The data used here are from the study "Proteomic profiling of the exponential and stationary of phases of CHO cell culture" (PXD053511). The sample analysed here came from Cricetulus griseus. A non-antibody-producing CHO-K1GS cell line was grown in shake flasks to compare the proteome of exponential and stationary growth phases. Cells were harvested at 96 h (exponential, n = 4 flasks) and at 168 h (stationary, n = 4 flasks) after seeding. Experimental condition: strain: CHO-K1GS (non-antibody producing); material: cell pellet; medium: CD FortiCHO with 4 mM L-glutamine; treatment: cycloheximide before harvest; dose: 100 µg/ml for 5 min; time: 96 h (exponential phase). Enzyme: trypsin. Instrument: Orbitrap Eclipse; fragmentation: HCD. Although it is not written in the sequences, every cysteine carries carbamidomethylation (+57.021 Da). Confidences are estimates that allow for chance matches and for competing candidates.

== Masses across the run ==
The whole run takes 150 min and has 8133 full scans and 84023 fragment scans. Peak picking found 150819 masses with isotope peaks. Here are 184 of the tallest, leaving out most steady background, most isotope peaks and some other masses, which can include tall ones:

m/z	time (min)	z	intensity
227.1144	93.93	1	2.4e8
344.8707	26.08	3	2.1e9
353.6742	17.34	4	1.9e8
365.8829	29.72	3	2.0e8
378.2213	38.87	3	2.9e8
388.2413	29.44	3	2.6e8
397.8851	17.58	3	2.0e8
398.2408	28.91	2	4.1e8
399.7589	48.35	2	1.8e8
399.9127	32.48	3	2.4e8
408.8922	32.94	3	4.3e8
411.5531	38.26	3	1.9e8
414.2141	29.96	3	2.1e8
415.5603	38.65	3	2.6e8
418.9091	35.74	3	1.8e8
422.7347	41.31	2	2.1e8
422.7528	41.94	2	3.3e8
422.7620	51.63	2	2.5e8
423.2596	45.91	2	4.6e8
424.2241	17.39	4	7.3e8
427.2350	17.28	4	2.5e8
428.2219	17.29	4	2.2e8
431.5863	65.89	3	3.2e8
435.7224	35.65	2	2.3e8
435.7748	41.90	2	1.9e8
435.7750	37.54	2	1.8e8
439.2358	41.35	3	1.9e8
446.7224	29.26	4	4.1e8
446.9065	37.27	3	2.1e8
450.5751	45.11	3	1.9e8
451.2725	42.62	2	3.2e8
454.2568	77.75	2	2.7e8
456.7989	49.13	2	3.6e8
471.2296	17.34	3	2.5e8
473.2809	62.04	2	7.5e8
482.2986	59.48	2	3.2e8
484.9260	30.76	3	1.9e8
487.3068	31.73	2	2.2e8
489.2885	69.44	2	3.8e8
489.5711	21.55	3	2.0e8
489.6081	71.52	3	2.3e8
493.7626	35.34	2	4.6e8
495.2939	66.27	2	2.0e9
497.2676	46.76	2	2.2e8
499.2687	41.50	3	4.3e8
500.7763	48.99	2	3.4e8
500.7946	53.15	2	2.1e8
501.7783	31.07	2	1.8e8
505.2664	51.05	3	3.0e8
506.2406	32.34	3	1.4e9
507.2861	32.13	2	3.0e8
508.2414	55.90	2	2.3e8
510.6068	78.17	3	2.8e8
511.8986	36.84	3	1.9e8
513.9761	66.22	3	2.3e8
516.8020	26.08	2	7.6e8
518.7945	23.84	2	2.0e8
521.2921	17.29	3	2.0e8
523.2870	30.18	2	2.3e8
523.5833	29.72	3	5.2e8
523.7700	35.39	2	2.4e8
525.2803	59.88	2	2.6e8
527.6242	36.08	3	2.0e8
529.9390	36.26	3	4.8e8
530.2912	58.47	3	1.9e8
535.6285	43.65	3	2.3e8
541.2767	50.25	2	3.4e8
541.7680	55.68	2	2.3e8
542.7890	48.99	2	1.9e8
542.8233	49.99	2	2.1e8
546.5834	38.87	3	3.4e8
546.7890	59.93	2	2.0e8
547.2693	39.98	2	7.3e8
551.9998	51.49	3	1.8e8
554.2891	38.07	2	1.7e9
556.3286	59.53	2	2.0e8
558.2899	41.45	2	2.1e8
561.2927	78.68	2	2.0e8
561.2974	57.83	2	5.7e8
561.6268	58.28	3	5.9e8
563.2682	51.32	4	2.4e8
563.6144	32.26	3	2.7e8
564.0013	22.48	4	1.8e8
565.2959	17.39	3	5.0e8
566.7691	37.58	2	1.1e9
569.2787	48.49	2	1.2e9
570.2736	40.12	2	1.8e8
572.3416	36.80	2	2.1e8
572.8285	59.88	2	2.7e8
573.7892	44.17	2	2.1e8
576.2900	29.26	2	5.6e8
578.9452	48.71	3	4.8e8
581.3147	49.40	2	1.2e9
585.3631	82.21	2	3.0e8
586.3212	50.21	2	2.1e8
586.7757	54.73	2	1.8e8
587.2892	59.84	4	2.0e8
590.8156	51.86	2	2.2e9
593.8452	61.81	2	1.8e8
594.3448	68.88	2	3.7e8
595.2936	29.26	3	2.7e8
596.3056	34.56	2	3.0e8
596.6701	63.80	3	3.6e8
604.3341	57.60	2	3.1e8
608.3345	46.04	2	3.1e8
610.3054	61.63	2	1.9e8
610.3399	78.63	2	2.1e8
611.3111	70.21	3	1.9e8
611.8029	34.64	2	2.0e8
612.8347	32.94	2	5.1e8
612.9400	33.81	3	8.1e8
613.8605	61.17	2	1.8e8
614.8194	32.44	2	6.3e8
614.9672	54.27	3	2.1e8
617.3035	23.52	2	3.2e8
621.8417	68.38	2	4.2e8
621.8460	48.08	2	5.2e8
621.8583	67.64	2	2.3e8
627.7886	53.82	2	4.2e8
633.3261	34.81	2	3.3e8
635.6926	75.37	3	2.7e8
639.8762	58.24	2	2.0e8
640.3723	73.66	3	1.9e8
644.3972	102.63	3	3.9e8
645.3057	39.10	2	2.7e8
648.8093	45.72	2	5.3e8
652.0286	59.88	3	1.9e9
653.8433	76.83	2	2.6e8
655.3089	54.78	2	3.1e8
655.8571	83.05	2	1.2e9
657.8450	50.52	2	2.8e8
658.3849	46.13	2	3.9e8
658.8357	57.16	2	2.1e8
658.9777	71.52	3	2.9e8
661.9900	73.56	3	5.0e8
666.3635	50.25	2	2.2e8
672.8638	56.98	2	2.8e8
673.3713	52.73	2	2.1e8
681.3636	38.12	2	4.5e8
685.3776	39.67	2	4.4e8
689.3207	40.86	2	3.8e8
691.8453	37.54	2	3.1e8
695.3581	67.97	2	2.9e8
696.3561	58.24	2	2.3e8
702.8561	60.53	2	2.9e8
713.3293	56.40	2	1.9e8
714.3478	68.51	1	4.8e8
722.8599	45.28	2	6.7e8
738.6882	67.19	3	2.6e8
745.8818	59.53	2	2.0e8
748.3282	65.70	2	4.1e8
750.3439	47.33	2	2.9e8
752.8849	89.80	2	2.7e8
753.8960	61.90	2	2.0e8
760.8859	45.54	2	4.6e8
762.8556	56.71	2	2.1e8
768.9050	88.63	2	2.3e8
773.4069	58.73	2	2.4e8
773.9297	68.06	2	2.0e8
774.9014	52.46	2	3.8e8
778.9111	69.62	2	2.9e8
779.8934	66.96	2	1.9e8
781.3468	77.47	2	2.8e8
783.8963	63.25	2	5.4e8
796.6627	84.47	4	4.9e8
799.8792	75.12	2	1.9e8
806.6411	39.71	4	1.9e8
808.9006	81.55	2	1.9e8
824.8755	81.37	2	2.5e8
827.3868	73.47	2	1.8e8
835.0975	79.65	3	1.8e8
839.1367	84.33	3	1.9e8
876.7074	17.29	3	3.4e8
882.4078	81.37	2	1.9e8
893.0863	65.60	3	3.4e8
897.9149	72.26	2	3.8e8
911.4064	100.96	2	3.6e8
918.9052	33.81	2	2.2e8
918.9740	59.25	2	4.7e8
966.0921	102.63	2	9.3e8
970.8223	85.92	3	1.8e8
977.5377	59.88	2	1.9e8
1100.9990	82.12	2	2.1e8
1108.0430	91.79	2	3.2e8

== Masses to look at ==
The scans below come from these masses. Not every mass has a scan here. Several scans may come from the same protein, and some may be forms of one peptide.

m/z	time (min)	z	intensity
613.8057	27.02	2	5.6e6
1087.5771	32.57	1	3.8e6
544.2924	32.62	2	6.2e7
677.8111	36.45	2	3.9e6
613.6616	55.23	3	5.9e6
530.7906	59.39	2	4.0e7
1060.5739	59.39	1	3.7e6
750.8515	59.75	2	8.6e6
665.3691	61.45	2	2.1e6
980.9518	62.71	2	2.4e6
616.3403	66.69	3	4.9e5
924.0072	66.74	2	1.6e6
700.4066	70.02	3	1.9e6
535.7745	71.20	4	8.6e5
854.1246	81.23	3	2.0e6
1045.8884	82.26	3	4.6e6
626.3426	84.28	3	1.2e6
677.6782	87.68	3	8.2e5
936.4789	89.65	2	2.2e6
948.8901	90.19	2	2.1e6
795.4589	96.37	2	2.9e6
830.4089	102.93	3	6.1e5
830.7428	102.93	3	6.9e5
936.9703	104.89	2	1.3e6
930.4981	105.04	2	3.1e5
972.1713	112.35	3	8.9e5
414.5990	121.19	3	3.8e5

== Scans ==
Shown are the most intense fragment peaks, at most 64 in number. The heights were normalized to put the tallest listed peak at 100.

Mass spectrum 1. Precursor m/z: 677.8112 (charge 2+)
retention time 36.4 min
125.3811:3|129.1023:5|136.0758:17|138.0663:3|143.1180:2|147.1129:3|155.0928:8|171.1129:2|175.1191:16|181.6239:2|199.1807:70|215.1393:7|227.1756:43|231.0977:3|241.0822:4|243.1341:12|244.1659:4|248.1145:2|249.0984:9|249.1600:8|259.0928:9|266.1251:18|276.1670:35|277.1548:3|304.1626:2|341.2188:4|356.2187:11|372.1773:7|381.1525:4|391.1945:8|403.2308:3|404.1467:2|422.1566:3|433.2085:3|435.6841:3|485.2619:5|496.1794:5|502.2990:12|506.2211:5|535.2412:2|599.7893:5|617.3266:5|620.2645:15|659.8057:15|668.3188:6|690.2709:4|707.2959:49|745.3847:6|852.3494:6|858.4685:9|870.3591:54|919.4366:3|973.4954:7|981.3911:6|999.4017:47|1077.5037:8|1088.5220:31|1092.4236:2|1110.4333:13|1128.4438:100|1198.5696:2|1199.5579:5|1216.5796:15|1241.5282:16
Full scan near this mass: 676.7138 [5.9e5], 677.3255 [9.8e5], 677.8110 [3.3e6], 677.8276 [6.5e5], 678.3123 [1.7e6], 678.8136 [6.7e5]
Ranked matches: {"ILEEYSNDDTR": "very strong, 99%"}
Labelled peaks:
ion	m/z
y9	1128.4438
a2	199.1807
y7	870.3591
y6	707.2959
y8	999.4017
b2	227.1756
y2	276.1670
immonium Y	136.0758
y1	175.1191
y10	1241.5282
y5	620.2645
y9-H2O	1110.4333
internal-LE	243.1341
b3	356.2187
internal-EE	259.0928
y3	391.1945
internal-LEE	372.1773
internal-LE-CO	215.1393
y7-H2O	852.3494
y8-H2O	981.3911
b4	485.2619
y4	506.2211
internal-EE-H2O	241.0822
y6-NH3	690.2709
internal-EE-CO	231.0977
y7(2+)	435.6841
internal-EEY	422.1566
internal-EEY-H2O	404.1467
internal-LEEY	535.2412

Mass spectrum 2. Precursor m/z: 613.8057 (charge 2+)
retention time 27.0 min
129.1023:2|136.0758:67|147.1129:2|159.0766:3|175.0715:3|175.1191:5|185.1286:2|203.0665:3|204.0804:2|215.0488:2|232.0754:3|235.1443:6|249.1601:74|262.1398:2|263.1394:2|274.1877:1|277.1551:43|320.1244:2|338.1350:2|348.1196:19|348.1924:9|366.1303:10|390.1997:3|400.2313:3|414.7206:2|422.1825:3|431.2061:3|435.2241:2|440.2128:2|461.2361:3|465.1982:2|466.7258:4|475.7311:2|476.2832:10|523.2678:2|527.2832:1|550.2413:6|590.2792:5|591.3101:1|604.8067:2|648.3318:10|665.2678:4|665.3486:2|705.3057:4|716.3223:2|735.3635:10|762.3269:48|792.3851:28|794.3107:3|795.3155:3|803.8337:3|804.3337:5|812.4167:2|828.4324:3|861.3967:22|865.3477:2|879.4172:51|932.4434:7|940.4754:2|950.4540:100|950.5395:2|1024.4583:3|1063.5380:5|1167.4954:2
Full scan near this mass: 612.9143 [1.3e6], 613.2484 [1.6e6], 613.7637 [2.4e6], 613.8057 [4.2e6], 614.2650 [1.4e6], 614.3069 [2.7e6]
Ranked matches: {"YLASGSGDTTVR": "very strong, 99%"}
Labelled peaks:
ion	m/z
y10	950.4540
a2	249.1601
immonium Y	136.0758
y9	879.4172
b2	277.1551
y8	792.3851
y6	648.3318
y7	735.3635
y4	476.2832
b3	348.1924
y10-H2O	932.4434
y1	175.1191
y11	1063.5380
y10-H2O(2+)	466.7258
y9-H2O(2+)	431.2061
internal-AS	159.0766
y11-H2O(2+)	523.2678
y9(2+)	440.2128
internal-LA	185.1286
y10(2+)	475.7311
b4	435.2241
y5	591.3101
y2	274.1877

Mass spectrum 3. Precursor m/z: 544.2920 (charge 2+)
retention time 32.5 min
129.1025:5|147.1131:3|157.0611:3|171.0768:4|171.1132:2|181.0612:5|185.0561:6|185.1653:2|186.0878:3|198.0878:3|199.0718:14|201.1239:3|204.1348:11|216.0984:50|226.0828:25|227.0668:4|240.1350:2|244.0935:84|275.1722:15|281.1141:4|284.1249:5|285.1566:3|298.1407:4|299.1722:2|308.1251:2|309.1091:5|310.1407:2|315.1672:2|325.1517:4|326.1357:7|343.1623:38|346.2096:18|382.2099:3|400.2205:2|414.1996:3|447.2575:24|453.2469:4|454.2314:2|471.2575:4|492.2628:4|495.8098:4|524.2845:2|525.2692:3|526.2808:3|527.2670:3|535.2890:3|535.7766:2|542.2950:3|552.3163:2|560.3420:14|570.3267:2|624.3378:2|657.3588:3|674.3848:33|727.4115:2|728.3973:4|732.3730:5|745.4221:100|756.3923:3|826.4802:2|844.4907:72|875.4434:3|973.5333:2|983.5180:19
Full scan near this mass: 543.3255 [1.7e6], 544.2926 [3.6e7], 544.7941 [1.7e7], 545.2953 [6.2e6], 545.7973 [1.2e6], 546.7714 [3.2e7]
Ranked matches: {"NEVANLTAAGK": "very strong, 99%"}
Labelled peaks:
ion	m/z
y8	745.4221
b2	244.0935
y9	844.4907
a2	216.0984
b3	343.1623
y7	674.3848
b2-H2O	226.0828
y5	447.2575
y4	346.2096
y3	275.1722
y6	560.3420
y2	204.1348
b3-NH3	326.1357
y1-H2O	129.1025
y8-NH3	728.3973
b3-H2O	325.1517
b2-NH3	227.0668
y1	147.1131
y7-NH3	657.3588
b4	414.1996
precursor-H2O(2+)	535.2890
internal-VAN	285.1566
internal-AN	186.0878
internal-ANLT	400.2205
a3	315.1672
internal-VA	171.1132
y10	973.5333
precursor-NH3(2+)	535.7766
y8-H2O	727.4115
internal-ANL	299.1722
y9-H2O	826.4802

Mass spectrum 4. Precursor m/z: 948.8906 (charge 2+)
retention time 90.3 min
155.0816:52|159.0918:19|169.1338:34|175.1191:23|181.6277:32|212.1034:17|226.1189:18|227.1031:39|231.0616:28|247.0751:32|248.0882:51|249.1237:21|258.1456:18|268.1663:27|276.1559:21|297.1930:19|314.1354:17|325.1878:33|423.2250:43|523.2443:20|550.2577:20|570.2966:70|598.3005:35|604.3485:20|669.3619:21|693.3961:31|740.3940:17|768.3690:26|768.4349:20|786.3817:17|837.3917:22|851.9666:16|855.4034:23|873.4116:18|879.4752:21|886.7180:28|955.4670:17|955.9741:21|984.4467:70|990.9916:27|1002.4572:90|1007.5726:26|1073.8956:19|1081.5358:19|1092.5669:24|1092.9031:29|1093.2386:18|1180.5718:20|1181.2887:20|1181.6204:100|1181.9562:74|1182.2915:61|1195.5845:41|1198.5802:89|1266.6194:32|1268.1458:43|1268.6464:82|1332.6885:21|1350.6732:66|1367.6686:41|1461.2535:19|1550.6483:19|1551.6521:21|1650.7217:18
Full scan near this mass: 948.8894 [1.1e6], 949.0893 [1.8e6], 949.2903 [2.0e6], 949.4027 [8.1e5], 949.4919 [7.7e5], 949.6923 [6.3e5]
Ranked matches: {"MDSGTFTNLHWMEVND": "weak, 45%", "none of these": "weak, 55%"}
Labelled peaks:
ion	m/z
y2	248.0882
b2	247.0751
y2-NH3	231.0616
b13+i	1551.6521
b13	1550.6483
immonium W	159.0918
y14	1650.7217

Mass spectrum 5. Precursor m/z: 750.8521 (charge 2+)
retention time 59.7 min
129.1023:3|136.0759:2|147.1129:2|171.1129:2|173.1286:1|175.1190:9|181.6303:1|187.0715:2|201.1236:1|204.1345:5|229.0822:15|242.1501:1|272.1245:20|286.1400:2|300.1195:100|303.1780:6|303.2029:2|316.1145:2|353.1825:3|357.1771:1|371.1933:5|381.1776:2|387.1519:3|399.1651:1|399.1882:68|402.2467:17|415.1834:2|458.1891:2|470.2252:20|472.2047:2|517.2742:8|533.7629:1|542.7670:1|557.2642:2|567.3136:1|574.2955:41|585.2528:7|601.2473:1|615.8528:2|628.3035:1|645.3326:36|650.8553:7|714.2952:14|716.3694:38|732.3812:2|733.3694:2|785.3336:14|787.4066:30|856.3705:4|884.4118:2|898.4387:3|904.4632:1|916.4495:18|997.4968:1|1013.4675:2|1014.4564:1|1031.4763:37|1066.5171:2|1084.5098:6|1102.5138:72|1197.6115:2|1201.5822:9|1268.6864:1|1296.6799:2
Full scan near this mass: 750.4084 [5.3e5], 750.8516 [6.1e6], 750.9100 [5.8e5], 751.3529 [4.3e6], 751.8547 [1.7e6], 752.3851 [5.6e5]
Ranked matches: {"[+42.0106]-ADAVADEAAAGDVQR": "very strong, 99%"}
Labelled peaks:
ion	m/z
b3	300.1195
y11	1102.5138
b4	399.1882
y5	574.2955
y7	716.3694
y10	1031.4763
y6	645.3326
y8	787.4066
a3	272.1245
b5	470.2252
y9	916.4495
y3	402.2467
b2	229.0822
b7	714.2952
b8	785.3336
y1	175.1190
y12	1201.5822
y4	517.2742
b6	585.2528
y11-H2O	1084.5098
y2	303.1780
a4	371.1933
b9	856.3705
y9-H2O	898.4387
internal-ADEA	387.1519
internal-DAV	286.1400
b4-H2O	381.1776
y10-H2O	1013.4675
internal-ADE	316.1145
internal-DA	187.0715
internal-VADE	415.1834
y5-NH3	557.2642
internal-AV	171.1129
internal-DAVA	357.1771
internal-AVA	242.1501
y6-NH3	628.3035
y10-NH3	1014.4564

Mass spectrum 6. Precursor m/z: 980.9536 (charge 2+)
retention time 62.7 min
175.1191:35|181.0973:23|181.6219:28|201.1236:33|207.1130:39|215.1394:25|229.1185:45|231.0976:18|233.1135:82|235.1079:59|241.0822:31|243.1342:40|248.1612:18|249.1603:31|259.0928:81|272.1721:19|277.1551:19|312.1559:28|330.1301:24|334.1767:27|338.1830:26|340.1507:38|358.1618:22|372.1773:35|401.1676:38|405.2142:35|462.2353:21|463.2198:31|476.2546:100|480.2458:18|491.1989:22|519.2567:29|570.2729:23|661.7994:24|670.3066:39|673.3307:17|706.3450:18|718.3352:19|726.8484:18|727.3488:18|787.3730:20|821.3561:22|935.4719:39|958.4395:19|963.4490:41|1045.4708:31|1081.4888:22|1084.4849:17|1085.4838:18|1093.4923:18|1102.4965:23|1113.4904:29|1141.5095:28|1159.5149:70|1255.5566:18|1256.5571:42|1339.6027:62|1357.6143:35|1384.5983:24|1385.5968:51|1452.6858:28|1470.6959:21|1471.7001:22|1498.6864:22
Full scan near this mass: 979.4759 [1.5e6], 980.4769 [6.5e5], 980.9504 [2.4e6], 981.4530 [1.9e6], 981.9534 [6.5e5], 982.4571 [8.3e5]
Ranked matches: {"LYQGGPGGGGGGSGGPTIEEVD": "very strong, 99%"}
Labelled peaks:
ion	m/z
y2	233.1135
b15	1159.5149
b17-H2O	1339.6027
b16	1256.5571
internal-EEV-H2O	340.1507
internal-IEE	372.1773
b17	1357.6143
b3	405.2142
b13	1045.4708
a2	249.1603
b5	519.2567
b15-H2O	1141.5095
b18-H2O	1452.6858
b14	1102.4965
y4	491.1989
b18+i	1471.7001
internal-EEV	358.1618
b4	462.2353
b18	1470.6959
b9	787.3730
b2	277.1551
b12	958.4395
b14-H2O+i	1085.4838
b14-H2O	1084.4849
b7	673.3307

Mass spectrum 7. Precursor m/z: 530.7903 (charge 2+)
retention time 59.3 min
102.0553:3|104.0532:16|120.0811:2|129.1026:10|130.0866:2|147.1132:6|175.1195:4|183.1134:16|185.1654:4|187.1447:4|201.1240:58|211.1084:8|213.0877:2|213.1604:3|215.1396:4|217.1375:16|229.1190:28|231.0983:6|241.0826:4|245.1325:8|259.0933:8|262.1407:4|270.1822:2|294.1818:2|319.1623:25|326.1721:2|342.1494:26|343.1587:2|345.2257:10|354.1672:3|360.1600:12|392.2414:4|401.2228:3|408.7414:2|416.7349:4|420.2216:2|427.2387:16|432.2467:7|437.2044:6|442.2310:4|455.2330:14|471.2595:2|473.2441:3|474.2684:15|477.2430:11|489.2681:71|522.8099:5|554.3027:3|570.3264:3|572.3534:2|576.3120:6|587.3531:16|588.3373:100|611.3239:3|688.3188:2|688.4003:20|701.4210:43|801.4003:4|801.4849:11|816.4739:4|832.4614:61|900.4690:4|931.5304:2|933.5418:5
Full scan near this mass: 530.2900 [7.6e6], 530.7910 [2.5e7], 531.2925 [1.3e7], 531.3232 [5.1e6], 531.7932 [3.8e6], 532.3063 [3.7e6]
Ranked matches: {"EVMIVGIGDK": "very strong, 99%"}
Labelled peaks:
ion	m/z
y6	588.3373
y5	489.2681
y8	832.4614
a2	201.1240
y7	701.4210
b2	229.1190
b3-H2O	342.1494
y3	319.1623
internal-MI-CO	217.1375
immonium M	104.0532
b4-H2O	455.2330
b3	360.1600
y1-H2O	129.1026
b2-H2O	211.1084
internal-MI	245.1325
y4	432.2467
y1	147.1132
y2	262.1407
internal-IV-CO	185.1654
y8(2+)	416.7349
y6-H2O	570.3264
internal-IV	213.1604
b6-H2O	611.3239
b4	473.2441
b5-H2O	554.3027
a1	102.0553
internal-MIVG	401.2228
y1-NH3	130.0866
internal-IVG	270.1822
y5-H2O	471.2595
y9	931.5304
Another precursor seems to contribute: KSDIDEIVLVGGSTR (3+), giving y1 175.1195, y4 420.2216, y5 477.2430, y6 576.3120, b6 688.3188, b7 801.4003, b8 900.4690

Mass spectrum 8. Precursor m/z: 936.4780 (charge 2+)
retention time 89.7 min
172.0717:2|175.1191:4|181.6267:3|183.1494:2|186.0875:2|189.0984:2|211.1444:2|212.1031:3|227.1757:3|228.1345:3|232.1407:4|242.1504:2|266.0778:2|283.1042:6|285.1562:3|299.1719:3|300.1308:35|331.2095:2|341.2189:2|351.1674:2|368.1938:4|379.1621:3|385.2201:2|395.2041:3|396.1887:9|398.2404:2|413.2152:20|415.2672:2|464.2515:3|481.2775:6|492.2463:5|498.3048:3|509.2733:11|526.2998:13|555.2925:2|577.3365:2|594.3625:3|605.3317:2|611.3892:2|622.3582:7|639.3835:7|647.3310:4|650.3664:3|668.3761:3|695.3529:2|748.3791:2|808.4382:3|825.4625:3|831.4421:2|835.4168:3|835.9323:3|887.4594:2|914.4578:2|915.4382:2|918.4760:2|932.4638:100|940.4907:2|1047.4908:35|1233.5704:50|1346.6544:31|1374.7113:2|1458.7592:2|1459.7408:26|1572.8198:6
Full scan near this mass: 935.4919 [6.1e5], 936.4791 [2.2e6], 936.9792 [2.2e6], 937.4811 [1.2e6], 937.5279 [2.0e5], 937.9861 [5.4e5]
Ranked matches: {"NGQILLWDPSTGMQVGR": "very strong, 99%"}
Labelled peaks:
ion	m/z
y9	932.4638
y11	1233.5704
y10	1047.4908
b3	300.1308
y12	1346.6544
y13	1459.7408
b4	413.2152
b5	526.2998
b5-NH3	509.2733
b4-NH3	396.1887
b6	639.3835
b6-NH3	622.3582
y14	1572.8198
b3-NH3	283.1042
y1	175.1191
y6	647.3310
y2	232.1407
a5	498.3048
b7-NH3	808.4382
internal-QV	228.1345
b4-H2O	395.2041
b7	825.4625
internal-IL	227.1757
internal-GQI	299.1719
internal-QVG	285.1562
y8	835.4168
y9-NH3	915.4382
b8	940.4907
y3	331.2095
y7	748.3791
a6	611.3892
y9-H2O	914.4578
b2	172.0717
internal-GQ	186.0875
internal-QI	242.1504
a4	385.2201

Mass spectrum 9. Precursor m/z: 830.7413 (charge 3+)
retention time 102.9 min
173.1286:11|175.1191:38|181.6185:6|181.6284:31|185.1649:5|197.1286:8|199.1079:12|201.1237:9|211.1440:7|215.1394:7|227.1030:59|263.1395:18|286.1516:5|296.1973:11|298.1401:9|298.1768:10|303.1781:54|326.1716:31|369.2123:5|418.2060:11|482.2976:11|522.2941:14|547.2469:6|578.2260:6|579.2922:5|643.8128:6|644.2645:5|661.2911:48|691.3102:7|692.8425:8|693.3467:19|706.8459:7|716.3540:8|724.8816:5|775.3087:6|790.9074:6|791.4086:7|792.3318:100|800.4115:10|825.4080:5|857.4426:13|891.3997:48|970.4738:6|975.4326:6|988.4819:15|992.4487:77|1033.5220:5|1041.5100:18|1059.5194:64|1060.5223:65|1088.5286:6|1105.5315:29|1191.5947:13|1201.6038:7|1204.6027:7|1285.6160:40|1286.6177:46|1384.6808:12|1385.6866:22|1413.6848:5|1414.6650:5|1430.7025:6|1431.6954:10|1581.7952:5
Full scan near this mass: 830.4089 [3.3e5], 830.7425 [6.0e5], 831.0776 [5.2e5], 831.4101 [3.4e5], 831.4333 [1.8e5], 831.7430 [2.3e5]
Ranked matches: {"LPIGTPDYMAPEVLTVMNEDQR via the M+1 peak": "very strong, 99%"}
Labelled peaks:
ion	m/z
y6	792.3318
y8	992.4487
b10+i	1060.5223
b10	1059.5194
internal-PE	227.1030
y2	303.1781
y5	661.2911
y7	891.3997
b12+i	1286.6177
b12	1285.6160
y1	175.1191
internal-PEV	326.1716
y9	1105.5315
b13+i	1385.6866
b10-H2O	1041.5100
b9	988.4819
b8	857.4426
b13	1384.6808
internal-TP	199.1079
internal-TV-CO	173.1286
b5	482.2976
y3	418.2060
y12+i	1431.6954
internal-TV	201.1237
internal-APE	298.1401
internal-LT-H2O	197.1286
internal-LT	215.1394
y12-H2O(2+)	706.8459
b2	211.1440
y10	1204.6027
y4	547.2469
y12	1430.7025
internal-PDYMA	578.2260
y6-NH3	775.3087
b9-H2O	970.4738
y2-NH3	286.1516
internal-PIGT	369.2123
y5-NH3	644.2645

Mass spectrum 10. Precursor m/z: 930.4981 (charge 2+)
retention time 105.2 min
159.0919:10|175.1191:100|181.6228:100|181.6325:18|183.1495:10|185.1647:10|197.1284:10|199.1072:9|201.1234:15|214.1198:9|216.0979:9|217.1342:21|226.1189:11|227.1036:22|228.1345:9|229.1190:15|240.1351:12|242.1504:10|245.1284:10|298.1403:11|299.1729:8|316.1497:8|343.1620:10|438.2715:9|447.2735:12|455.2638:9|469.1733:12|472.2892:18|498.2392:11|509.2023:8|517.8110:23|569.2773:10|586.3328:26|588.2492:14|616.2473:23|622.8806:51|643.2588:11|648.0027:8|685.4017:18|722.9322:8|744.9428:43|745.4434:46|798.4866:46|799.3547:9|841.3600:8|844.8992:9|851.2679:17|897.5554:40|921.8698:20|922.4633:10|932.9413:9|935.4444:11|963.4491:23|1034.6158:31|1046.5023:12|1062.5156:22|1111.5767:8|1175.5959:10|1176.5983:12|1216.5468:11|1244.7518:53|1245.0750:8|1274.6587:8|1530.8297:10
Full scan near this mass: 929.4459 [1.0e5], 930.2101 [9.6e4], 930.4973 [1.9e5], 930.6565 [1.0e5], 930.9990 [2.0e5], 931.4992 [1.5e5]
Ranked matches: {"[-17.0265]-QMEPFPLHVLVNPSLR": "very strong, 99%"}
Labelled peaks:
ion	m/z
y1	175.1191
y11	1244.7518
y11(2+)	622.8806
y7	798.4866
y13(2+)+i	745.4434
y13(2+)	744.9428
y8	897.5554
y9	1034.6158
y5	586.3328
y9(2+)	517.8110
b8	963.4491
b5	616.2473
internal-EP	227.1036
b9	1062.5156
internal-PF-CO	217.1342
y4	472.2892
y6	685.4017
internal-SL	201.1234
a5	588.2492
b10+i	1176.5983
b4	469.1733
internal-PLHV	447.2735
a8	935.4444
internal-PF	245.1284
b10	1175.5959
internal-EP-CO	199.1072
y4-NH3	455.2638
internal-VN	214.1198
b11	1274.6587

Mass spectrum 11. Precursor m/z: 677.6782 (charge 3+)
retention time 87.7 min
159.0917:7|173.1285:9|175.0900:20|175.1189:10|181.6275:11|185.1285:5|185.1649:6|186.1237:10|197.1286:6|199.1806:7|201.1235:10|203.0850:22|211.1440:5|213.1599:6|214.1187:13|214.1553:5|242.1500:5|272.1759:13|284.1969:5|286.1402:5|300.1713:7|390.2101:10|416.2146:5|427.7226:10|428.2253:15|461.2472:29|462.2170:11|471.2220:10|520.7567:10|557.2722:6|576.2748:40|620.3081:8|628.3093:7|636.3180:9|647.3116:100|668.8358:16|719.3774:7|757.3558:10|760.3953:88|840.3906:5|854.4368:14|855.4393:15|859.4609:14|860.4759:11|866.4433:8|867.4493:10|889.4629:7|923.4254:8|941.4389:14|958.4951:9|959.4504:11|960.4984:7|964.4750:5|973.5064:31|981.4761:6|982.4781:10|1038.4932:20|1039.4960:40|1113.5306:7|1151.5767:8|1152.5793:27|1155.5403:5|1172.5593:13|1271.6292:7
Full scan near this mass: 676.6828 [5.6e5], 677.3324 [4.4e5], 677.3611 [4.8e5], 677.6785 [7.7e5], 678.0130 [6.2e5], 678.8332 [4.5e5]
Ranked matches: {"WLQEAETTVNVLADASQR": "very strong, 99%"}
Labelled peaks:
ion	m/z
y6	647.3116
y7	760.3953
y5	576.2748
y9	973.5064
y4	461.2472
b3	428.2253
y8	859.4609
b8-H2O	941.4389
a2	272.1759
internal-VN	214.1187
b10	1172.5593
b8	959.4504
b6	757.3558
internal-VN-CO	186.1237
internal-TV	201.1235
y3	390.2101
y1	175.1189
internal-TV-CO	173.1285
b2	300.1713
immonium W	159.0917
b11	1271.6292
b5	628.3093
internal-VL	213.1599
internal-VL-CO	185.1649
b4	557.2722
b10-NH3	1155.5403
internal-LQ	242.1500
internal-TTVN	416.2146
internal-LQ-CO	214.1553
internal-VLA	284.1969
internal-LA	185.1285
b7-H2O	840.3906

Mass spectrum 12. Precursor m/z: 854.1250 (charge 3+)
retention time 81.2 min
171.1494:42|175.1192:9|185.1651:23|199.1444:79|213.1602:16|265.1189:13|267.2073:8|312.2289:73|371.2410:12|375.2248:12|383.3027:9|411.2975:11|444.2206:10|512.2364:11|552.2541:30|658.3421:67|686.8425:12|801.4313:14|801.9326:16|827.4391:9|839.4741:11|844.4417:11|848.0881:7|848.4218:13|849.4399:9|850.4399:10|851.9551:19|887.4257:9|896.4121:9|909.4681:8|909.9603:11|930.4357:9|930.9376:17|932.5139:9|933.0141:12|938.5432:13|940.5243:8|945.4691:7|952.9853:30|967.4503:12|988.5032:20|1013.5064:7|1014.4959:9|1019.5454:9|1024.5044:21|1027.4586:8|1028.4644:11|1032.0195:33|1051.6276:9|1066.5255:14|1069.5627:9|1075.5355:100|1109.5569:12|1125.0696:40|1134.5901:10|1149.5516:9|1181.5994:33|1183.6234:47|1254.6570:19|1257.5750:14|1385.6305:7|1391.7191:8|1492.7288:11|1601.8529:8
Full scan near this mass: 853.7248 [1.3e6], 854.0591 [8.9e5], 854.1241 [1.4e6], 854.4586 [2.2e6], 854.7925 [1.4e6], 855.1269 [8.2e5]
Ranked matches: {"VVLVSSASDTPLHAPEISVPADLDK": "very strong, 99%"}
Labelled peaks:
ion	m/z
y21(2+)	1075.5355
b2	199.1444
b3	312.2289
y6	658.3421
y11	1183.6234
a2	171.1494
y22(2+)	1125.0696
y20(2+)	1032.0195
y18(2+)	952.9853
internal-VL-CO	185.1651
y19(2+)	988.5032
y12	1254.6570
y16(2+)	851.9551
internal-VL	213.1602
y15(2+)+i	801.9326
y15(2+)	801.4313
y21-H2O(2+)	1066.5255
y3	375.2248
b4	411.2975
internal-PADLD	512.2364
y8	844.4417
a4	383.3027
y17(2+)	909.4681
y13	1391.7191
y15	1601.8529

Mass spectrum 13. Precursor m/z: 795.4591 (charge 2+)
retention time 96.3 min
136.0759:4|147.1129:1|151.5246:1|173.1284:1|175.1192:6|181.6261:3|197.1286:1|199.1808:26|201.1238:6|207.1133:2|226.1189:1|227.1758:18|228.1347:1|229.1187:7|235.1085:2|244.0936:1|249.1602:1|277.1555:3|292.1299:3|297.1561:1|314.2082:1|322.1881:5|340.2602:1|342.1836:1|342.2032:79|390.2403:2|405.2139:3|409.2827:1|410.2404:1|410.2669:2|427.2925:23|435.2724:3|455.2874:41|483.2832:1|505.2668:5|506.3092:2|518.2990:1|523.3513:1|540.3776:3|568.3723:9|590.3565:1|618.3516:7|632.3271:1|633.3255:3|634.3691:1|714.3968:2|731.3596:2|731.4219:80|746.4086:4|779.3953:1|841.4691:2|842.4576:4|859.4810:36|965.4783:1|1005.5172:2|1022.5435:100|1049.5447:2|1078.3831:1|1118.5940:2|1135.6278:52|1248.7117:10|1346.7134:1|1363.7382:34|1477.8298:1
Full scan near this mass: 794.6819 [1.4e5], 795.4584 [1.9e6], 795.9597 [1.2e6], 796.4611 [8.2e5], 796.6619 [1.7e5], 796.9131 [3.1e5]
Ranked matches: {"IIDIIYQPQAIFR": "very strong, 99%"}
Labelled peaks:
ion	m/z
y8	1022.5435
b3	342.2032
y9	1135.6278
b4	455.2874
y11	1363.7382
a2	199.1808
a4	427.2925
b2	227.1758
y10	1248.7117
b5	568.3723
internal-ID	229.1187
internal-ID-CO	201.1238
y1	175.1192
y2	322.1881
internal-DIIY	505.2668
immonium Y	136.0759
a5	540.3776
internal-YQ	292.1299
y3	435.2724
internal-IYQ	405.2139
internal-IY	277.1555
y4	506.3092
y8-NH3	1005.5172
y6-NH3	714.3968
y9-NH3	1118.5940
internal-IIY	390.2403
internal-PQAI	410.2404
internal-PQA	297.1561
internal-QP	226.1189
internal-IIYQ	518.2990
internal-IY-CO	249.1602
a3	314.2082
y5	634.3691
y11-NH3	1346.7134

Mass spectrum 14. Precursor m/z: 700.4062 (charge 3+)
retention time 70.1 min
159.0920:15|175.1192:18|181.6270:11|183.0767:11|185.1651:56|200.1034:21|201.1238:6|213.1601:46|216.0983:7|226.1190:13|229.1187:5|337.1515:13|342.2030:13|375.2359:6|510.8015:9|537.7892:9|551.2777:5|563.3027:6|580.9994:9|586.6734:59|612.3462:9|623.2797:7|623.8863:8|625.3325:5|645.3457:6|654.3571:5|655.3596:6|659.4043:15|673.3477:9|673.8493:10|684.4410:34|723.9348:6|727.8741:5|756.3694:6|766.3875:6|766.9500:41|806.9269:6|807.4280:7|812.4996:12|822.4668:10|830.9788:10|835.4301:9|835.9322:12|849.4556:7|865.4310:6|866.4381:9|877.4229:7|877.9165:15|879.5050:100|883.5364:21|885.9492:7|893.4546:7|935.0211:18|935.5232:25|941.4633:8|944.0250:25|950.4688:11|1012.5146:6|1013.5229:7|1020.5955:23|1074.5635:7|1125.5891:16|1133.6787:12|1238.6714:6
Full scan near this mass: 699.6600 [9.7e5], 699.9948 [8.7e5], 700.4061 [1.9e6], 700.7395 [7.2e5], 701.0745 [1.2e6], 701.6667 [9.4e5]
Ranked matches: {"LVEPQSQALLHAQPIVSIR": "very strong, 99%"}
Labelled peaks:
ion	m/z
y16(2+)	879.5050
y16(3+)	586.6734
a2	185.1651
b2	213.1601
y14(2+)	766.9500
y6	684.4410
y17(2+)	944.0250
y17-H2O(2+)+i	935.5232
y9	1020.5955
y8	883.5364
internal-QA	200.1034
y17-H2O(2+)	935.0211
y1	175.1192
y12(2+)	659.4043
internal-PQ	226.1190
b3	342.2030
y10	1133.6787
y7	812.4996
y15-NH3(2+)	822.4668
y15(2+)	830.9788
y9(2+)	510.8015
b8-H2O	835.4301
y11(2+)	623.8863
internal-QS	216.0983
internal-SI	201.1238
y3	375.2359
internal-PQSQAL	625.3325
internal-VE	229.1187

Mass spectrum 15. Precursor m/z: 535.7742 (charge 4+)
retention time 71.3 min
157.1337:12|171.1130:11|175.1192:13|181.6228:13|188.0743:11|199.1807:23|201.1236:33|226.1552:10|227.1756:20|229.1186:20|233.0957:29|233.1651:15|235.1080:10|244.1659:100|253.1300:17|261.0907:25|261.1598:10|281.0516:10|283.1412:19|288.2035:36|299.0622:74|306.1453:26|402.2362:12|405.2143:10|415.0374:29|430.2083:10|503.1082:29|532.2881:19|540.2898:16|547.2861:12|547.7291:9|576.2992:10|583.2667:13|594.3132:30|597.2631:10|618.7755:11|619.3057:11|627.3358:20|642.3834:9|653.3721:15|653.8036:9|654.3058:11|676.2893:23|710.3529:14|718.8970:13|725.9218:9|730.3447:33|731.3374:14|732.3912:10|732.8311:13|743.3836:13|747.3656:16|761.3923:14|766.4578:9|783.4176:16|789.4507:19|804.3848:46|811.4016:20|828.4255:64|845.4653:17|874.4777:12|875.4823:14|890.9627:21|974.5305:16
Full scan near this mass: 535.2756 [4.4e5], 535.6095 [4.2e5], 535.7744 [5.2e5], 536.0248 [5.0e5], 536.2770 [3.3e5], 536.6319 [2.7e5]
Ranked matches: {"MEVSQEDDKALQLLHDIR": "very strong, 99%"}
Labelled peaks:
ion	m/z
y2	288.2035
y15(3+)	594.3132
a2	233.0957
b2	261.0907
y15(2+)	890.9627
y16(3+)	627.3358
y4	540.2898
y13(2+)	783.4176
y5	653.3721
y1	175.1192
y12(2+)	718.8970
y6	766.4578

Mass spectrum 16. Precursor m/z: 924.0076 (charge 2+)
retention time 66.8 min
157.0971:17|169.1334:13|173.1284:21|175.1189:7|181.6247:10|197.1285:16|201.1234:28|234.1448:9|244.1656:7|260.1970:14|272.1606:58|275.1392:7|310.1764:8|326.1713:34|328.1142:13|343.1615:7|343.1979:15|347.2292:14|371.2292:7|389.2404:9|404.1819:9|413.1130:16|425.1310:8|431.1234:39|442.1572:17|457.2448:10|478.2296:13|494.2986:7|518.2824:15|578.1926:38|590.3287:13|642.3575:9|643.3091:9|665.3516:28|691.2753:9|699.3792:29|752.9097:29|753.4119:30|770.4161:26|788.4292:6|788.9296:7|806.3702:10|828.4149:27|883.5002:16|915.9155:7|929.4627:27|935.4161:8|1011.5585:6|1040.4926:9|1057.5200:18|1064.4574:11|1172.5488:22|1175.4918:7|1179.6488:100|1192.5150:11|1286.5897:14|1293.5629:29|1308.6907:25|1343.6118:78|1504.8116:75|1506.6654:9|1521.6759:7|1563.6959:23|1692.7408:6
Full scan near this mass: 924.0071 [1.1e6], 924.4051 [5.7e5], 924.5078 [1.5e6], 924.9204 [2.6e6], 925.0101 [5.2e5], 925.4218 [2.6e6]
Ranked matches: {"TVAAPVEPAQLAGPELQR": "very strong, 99%"}
Labelled peaks:
ion	m/z
y11	1179.6488
y14	1504.8116
b3	272.1606
internal-PVE	326.1713
y14(2+)+i	753.4119
y6	699.3792
y14(2+)	752.9097
b2	201.1234
y7	770.4161
y12	1308.6907
a2	173.1284
y8	883.5002
b4	343.1979
y11(2+)	590.3287
y5	642.3575
y1	175.1189
a3	244.1656
y15(2+)+i	788.9296
y9	1011.5585
y15(2+)	788.4292
Another precursor seems to contribute: GVEGYGNDQTYFEEIK (2+), giving b2 157.0971, y2 260.1970, b4 343.1615, y3 389.2404, y4 518.2824, y5 665.3516, y6 828.4149, y7 929.4627, y8 1057.5200, y9 1172.5488, y10 1286.5897, y11 1343.6118, y13 1563.6959, y14 1692.7408

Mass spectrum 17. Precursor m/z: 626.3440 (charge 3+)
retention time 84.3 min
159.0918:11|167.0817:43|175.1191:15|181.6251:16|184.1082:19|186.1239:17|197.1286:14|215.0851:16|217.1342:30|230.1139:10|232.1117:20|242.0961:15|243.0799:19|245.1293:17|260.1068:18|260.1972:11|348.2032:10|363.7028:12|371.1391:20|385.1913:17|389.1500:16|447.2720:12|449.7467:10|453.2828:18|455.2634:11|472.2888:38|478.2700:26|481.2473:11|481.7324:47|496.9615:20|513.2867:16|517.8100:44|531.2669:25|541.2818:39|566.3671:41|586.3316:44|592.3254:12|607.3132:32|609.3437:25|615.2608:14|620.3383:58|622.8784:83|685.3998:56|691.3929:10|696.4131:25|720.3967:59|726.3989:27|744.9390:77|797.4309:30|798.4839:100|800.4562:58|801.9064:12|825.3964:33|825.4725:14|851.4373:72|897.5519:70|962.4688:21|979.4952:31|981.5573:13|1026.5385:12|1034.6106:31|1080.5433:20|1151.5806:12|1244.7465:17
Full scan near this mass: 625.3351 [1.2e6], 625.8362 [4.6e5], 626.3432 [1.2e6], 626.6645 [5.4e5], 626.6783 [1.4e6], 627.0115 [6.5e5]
Compared with scan 10, the neutral mass is about 17.03 Da heavier. Recurring here: scan 10's y6, y7, y8, y9, y9(2+), y11, y11(2+) and y13(2+).
Ranked matches: {"QMEPFPLHVLVNPSLR": "very strong, 99%"}
Labelled peaks:
ion	m/z
y7	798.4839
y11(2+)	622.8784
y13(2+)	744.9390
y8	897.5519
y14-H2O(2+)	800.4562
precursor-H2O(3+)	620.3383
y6	685.3998
b8-H2O(2+)	481.7324
y5	586.3316
y9(2+)	517.8100
y4	472.2888
b7-H2O	825.3964
y9	1034.6106
internal-PF-CO	217.1342
y12(2+)	696.4131
b9-H2O(2+)	531.2669
y13(3+)	496.9615
b3-H2O	371.1391
a2	232.1117
b2-NH3	243.0799
b2	260.1068
y11	1244.7465
internal-PF	245.1293
b3	389.1500
y1	175.1191
b2-H2O	242.0961
b5-H2O	615.2608
internal-PFPLH	592.3254
internal-PLHV	447.2720
y4-NH3	455.2634
internal-PFPLHV	691.3929
internal-PLH	348.2032
Another precursor seems to contribute: AGKPVICATQMLESMIK (3+), giving y2 260.1972, b5 453.2828, y4 478.2700, b6 566.3671, y5 607.3132, y6 720.3967, b7 726.3989, b8 797.4309, y7 851.4373, y8 979.4952, b10 1026.5385, y9 1080.5433, y10 1151.5806

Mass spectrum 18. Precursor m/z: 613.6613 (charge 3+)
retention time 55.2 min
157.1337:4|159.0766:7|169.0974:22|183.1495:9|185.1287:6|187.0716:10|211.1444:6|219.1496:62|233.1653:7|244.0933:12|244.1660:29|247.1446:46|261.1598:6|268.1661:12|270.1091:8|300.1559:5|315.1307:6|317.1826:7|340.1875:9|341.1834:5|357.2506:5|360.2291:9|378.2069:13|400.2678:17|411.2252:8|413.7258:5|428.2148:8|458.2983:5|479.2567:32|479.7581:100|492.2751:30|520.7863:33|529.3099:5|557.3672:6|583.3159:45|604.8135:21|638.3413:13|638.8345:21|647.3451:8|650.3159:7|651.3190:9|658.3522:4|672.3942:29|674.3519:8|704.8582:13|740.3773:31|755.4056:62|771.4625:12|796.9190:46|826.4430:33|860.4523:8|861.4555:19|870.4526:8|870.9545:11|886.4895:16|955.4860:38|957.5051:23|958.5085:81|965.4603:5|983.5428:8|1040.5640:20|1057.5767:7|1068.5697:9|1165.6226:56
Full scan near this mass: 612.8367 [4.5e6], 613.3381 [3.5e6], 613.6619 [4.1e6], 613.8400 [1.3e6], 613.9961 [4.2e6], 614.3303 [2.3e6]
Ranked matches: {"VFLADQPIEAPEEPRK": "very strong, 99%"}
Labelled peaks:
ion	m/z
y6	755.4056
a2	219.1496
y10	1165.6226
b2	247.1446
y14(2+)	796.9190
y10(2+)	583.3159
y8	955.4860
y7	826.4430
y13(2+)	740.3773
internal-AP	169.0974
y11-NH3(2+)	638.8345
y15-H2O(2+)	861.4555
y3	400.2678
y11-H2O(2+)	638.3413
y6(2+)	378.2069
y12(2+)	704.8582
internal-DQ	244.0933
y15(2+)+i	870.9545
internal-AD	187.0716
internal-PI-CO	183.1495
y9	1068.5697
b3	360.2291
internal-PIE	340.1875
y15(2+)	870.4526
b6	674.3519
internal-LADQ	428.2148
y11(2+)	647.3451
internal-PIEA	411.2252
internal-AD-CO	159.0766
internal-FL-CO	233.1653
internal-ADQ	315.1307
internal-LA	185.1287
internal-FL	261.1598
internal-PI	211.1444
y4	529.3099
internal-LAD	300.1559
y7(2+)	413.7258
y5	658.3522
internal-LA-CO	157.1337

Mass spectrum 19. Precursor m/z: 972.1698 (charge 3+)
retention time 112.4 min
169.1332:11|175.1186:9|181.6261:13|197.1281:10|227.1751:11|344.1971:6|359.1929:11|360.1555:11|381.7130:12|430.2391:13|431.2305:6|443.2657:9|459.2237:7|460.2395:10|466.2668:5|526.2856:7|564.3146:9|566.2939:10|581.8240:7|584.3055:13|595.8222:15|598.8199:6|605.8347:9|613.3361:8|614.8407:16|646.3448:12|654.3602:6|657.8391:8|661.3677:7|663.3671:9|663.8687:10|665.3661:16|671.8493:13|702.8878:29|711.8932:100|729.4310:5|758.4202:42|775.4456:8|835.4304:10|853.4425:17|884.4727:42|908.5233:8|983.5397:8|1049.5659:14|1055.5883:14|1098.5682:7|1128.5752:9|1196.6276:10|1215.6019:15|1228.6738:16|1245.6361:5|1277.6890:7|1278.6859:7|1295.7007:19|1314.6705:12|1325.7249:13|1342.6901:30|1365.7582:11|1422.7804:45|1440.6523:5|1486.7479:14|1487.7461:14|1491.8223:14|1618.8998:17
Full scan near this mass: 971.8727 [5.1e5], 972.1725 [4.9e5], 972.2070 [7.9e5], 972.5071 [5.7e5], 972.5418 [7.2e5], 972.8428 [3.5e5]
Ranked matches: {"LLVQFQDEGGQVLGSPFDVPVDITPDK via the M+1 peak": "strong, 90%"}
Labelled peaks:
ion	m/z
y8	884.4727
y12	1342.6901
b11	1215.6019
y14+i	1487.7461
y14	1486.7479
y12(2+)	671.8493
b12	1314.6705
y3	359.1929
internal-PFD	360.1555
b2	227.1751
y4	460.2395
y9	983.5397
internal-PFDV	459.2237
y10	1098.5682
internal-PVDIT	526.2856
b6	729.4310
y11	1245.6361

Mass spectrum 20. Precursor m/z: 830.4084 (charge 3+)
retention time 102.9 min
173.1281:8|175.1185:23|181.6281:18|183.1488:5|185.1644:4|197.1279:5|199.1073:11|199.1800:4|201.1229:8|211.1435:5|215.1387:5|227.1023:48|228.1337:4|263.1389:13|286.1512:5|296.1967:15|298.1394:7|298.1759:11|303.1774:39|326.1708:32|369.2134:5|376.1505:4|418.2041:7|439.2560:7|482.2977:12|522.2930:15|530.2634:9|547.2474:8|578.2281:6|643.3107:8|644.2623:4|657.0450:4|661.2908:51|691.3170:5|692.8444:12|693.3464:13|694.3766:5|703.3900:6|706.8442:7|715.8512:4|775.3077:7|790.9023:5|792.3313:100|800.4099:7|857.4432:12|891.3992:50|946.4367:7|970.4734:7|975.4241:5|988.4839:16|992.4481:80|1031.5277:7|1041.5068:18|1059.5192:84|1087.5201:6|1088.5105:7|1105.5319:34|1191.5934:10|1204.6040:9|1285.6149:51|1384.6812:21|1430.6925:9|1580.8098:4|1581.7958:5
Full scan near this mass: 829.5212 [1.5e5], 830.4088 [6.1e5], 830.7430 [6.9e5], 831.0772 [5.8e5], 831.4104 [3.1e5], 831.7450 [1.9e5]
Ranked matches: {"LPIGTPDYMAPEVLTVMNEDQR": "very strong, 98%"}
Labelled peaks:
ion	m/z
y6	792.3313
b10	1059.5192
y8	992.4481
y5	661.2908
b12	1285.6149
y7	891.3992
internal-PE	227.1023
y2	303.1774
y9	1105.5319
internal-PEV	326.1708
y1	175.1185
b13	1384.6812
b10-H2O	1041.5068
b9	988.4839
b8	857.4432
b5	482.2977
internal-TP	199.1073
y12	1430.6925
y10	1204.6040
internal-TV-CO	173.1281
y4	547.2474
internal-TV	201.1229
y3	418.2041
internal-APE	298.1394
internal-PEVL	439.2560
b9-H2O	970.4734
y9-NH3	1088.5105
a10	1031.5277
y6-NH3	775.3077
y12-H2O(2+)	706.8442
y9-H2O	1087.5201
internal-PDYMA	578.2281
internal-LT	215.1387
b2	211.1435
y8-NH3	975.4241
a2	183.1488
y2-NH3	286.1512
internal-PIGT	369.2134
b7	694.3766
internal-LT-H2O	197.1279
y12(2+)	715.8512
internal-PDY	376.1505
y5-NH3	644.2623
b15-H2O	1580.8098

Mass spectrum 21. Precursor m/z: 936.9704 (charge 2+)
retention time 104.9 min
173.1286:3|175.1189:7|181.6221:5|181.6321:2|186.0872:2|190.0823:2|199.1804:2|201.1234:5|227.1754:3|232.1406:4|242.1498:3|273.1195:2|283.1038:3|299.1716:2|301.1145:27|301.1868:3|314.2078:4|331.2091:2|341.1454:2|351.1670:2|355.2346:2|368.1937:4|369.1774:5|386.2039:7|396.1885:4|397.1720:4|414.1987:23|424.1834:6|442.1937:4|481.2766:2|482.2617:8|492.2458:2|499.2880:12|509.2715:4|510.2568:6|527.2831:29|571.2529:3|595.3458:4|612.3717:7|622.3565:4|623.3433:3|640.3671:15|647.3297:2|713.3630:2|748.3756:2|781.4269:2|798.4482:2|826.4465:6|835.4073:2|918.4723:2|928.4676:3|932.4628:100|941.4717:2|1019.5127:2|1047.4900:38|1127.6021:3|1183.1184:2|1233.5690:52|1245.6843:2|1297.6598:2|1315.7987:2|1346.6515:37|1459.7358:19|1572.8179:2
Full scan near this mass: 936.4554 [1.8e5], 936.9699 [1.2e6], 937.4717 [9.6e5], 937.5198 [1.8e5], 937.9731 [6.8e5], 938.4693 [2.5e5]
Relative to scan 8, the neutral mass is about 0.98 Da heavier. The peaks in common include scan 8's y7, y8, y9, y10, y11, y12, y13 and y14. Moved by the same mass: that scan's b3 to 301.1145, b4 to 414.1987, b5 to 527.2831, b6 to 640.3671, b7 to 826.4465.
Ranked matches: {"N[+0.9840]GQILLWDPSTGMQVGR": "strong, 95%"}
Labelled peaks:
ion	m/z
y9	932.4628
y11	1233.5690
y10	1047.4900
y12	1346.6515
b5	527.2831
b3	301.1145
b4	414.1987
y13	1459.7358
b6	640.3671
a5	499.2880
y1	175.1189
a4	386.2039
a6	612.3717
b7	826.4465
b5-NH3	510.2568
b5-H2O	509.2715
b4-H2O	396.1885
y2	232.1406
b6-H2O	622.3565
b4-NH3	397.1720
b6-NH3	623.3433
internal-QI	242.1498
b3-H2O	283.1038
internal-IL	227.1754
internal-QIL	355.2346
a7	798.4482
y6	647.3297
b8	941.4717
internal-GQ	186.0872
y7	748.3756
y14	1572.8179
y8	835.4073
y3	331.2091
internal-IL-CO	199.1804
a3	273.1195
internal-GQI	299.1716

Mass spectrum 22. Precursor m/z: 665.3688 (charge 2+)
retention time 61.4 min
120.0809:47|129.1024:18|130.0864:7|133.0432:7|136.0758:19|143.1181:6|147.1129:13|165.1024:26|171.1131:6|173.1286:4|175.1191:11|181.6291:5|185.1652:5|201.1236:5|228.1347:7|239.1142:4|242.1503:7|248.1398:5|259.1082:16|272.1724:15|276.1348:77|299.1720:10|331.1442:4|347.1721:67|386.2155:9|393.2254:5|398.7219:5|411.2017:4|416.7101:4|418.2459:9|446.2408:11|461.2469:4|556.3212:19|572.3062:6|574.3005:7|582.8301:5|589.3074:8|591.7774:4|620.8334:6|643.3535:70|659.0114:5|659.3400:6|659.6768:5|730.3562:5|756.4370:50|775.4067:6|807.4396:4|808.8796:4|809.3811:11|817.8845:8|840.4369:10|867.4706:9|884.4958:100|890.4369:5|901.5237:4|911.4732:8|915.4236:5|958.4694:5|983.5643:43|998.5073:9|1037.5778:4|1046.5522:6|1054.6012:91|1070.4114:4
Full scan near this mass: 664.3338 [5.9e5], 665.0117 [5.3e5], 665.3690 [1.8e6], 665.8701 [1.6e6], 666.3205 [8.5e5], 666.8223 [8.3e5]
Ranked matches: {"FQAVQISGLNPR": "very strong, 99%"}
Labelled peaks:
ion	m/z
y8	884.4958
y10	1054.6012
b2	276.1348
y6	643.3535
b3	347.1721
y7	756.4370
immonium F	120.0809
y9	983.5643
y5	556.3212
b2-NH3	259.1082
y2	272.1724
y1	175.1191
b4	446.2408
internal-QAV	299.1720
a4	418.2459
y3	386.2155
y8-NH3	867.4706
b5	574.3005
internal-VQ	228.1347
internal-QI	242.1503
internal-AV	171.1131
internal-AV-CO	143.1181
a2	248.1398
internal-IS	201.1236
y11-H2O(2+)	582.8301
y10-NH3	1037.5778
internal-IS-CO	173.1286

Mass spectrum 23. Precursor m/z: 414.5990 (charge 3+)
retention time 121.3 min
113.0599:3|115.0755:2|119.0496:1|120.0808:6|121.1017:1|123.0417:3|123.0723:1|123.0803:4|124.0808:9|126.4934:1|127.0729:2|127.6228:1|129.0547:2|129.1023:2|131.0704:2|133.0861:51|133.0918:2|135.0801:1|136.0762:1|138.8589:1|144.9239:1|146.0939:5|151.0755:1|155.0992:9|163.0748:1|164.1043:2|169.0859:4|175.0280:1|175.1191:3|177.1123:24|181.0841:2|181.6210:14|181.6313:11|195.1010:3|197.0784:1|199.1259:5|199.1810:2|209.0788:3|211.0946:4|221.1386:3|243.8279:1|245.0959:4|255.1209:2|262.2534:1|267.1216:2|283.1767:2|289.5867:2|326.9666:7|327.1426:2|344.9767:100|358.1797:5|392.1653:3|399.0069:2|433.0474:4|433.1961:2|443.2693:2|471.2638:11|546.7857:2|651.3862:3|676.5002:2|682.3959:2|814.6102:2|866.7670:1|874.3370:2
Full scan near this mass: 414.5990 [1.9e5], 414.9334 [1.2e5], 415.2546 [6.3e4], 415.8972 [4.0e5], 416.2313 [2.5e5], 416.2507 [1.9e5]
Ranked matches: no peptide assigned

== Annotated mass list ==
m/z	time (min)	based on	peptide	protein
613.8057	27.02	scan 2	YLASGSGDTTVR	Nle1
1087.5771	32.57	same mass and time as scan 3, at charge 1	NEVANLTAAGK	ATP synthase subunit gamma (G3GR61)
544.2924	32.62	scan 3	NEVANLTAAGK	ATP synthase subunit gamma (G3GR61)
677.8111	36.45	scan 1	ILEEYSNDDTR	Utrn
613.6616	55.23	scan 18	VFLADQPIEAPEEPRK	Utrn
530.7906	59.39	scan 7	EVMIVGIGDK	ATP synthase subunit gamma (G3GR61)
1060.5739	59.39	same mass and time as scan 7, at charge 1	EVMIVGIGDK	ATP synthase subunit gamma (G3GR61)
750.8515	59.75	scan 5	[+42.0106]-ADAVADEAAAGDVQR	Nle1
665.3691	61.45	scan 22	FQAVQISGLNPR	Pdf
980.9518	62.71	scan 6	LYQGGPGGGGGGSGGPTIEEVD	Hspa2
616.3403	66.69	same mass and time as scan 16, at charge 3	TVAAPVEPAQLAGPELQR	Pdf
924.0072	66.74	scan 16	TVAAPVEPAQLAGPELQR	Pdf
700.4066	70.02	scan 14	LVEPQSQALLHAQPIVSIR	Apbb1
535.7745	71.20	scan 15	MEVSQEDDKALQLLHDIR	Cit
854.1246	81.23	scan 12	VVLVSSASDTPLHAPEISVPADLDK	Utrn
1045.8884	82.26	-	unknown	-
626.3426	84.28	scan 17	QMEPFPLHVLVNPSLR	Pdf
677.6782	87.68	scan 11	WLQEAETTVNVLADASQR	Utrn
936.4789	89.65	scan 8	NGQILLWDPSTGMQVGR	Nle1
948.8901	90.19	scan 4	MDSGTFTNLHWMEVND (only a guess)	Pdf, if the peptide is right
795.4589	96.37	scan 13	IIDIIYQPQAIFR	Nle1
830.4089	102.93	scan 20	LPIGTPDYMAPEVLTVMNEDQR	Cit
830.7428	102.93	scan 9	LPIGTPDYMAPEVLTVMNEDQR via the M+1 peak	Cit
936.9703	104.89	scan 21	N[+0.9840]GQILLWDPSTGMQVGR	Nle1
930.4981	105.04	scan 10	[-17.0265]-QMEPFPLHVLVNPSLR	Pdf
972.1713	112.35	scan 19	LLVQFQDEGGQVLGSPFDVPVDITPDK via the M+1 peak	Nle1
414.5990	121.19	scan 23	unknown	-

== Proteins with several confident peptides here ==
- Scans 1, 11, 12 and 18: 4 peptides of Utrophin (Utrn, A0A8C2MXZ2). These scans cover residues 2207-2231, 2399-2409, 2456-2473 and 2623-2638 of its 3430 residues.
- Scans 2, 5, 8, 13, 19 and 21: 5 peptides of Notchless protein homolog 1 (Nle1, A0A8C2LPZ9). These scans cover residues 2-43, 87-99, 128-139 and 177-193 of its 485 residues.
- Scans 3 and 7: 2 peptides of ATP synthase subunit gamma (LOC100760824, G3GR61). These scans cover residues 116-136 of its 298 residues.
- Scans 9, 15 and 20: 2 peptides of Citron Rho-interacting kinase (Cit, A0A9J7FVR6). These scans cover residues 286-307 and 556-573 of its 2141 residues.
- Scans 10, 16, 17 and 22: 3 peptides of Peptide deformylase (Pdf, A0A8C2M4K1). These scans cover residues 65-82, 132-147 and 173-184 of its 231 residues. Scan 4 may belong here too.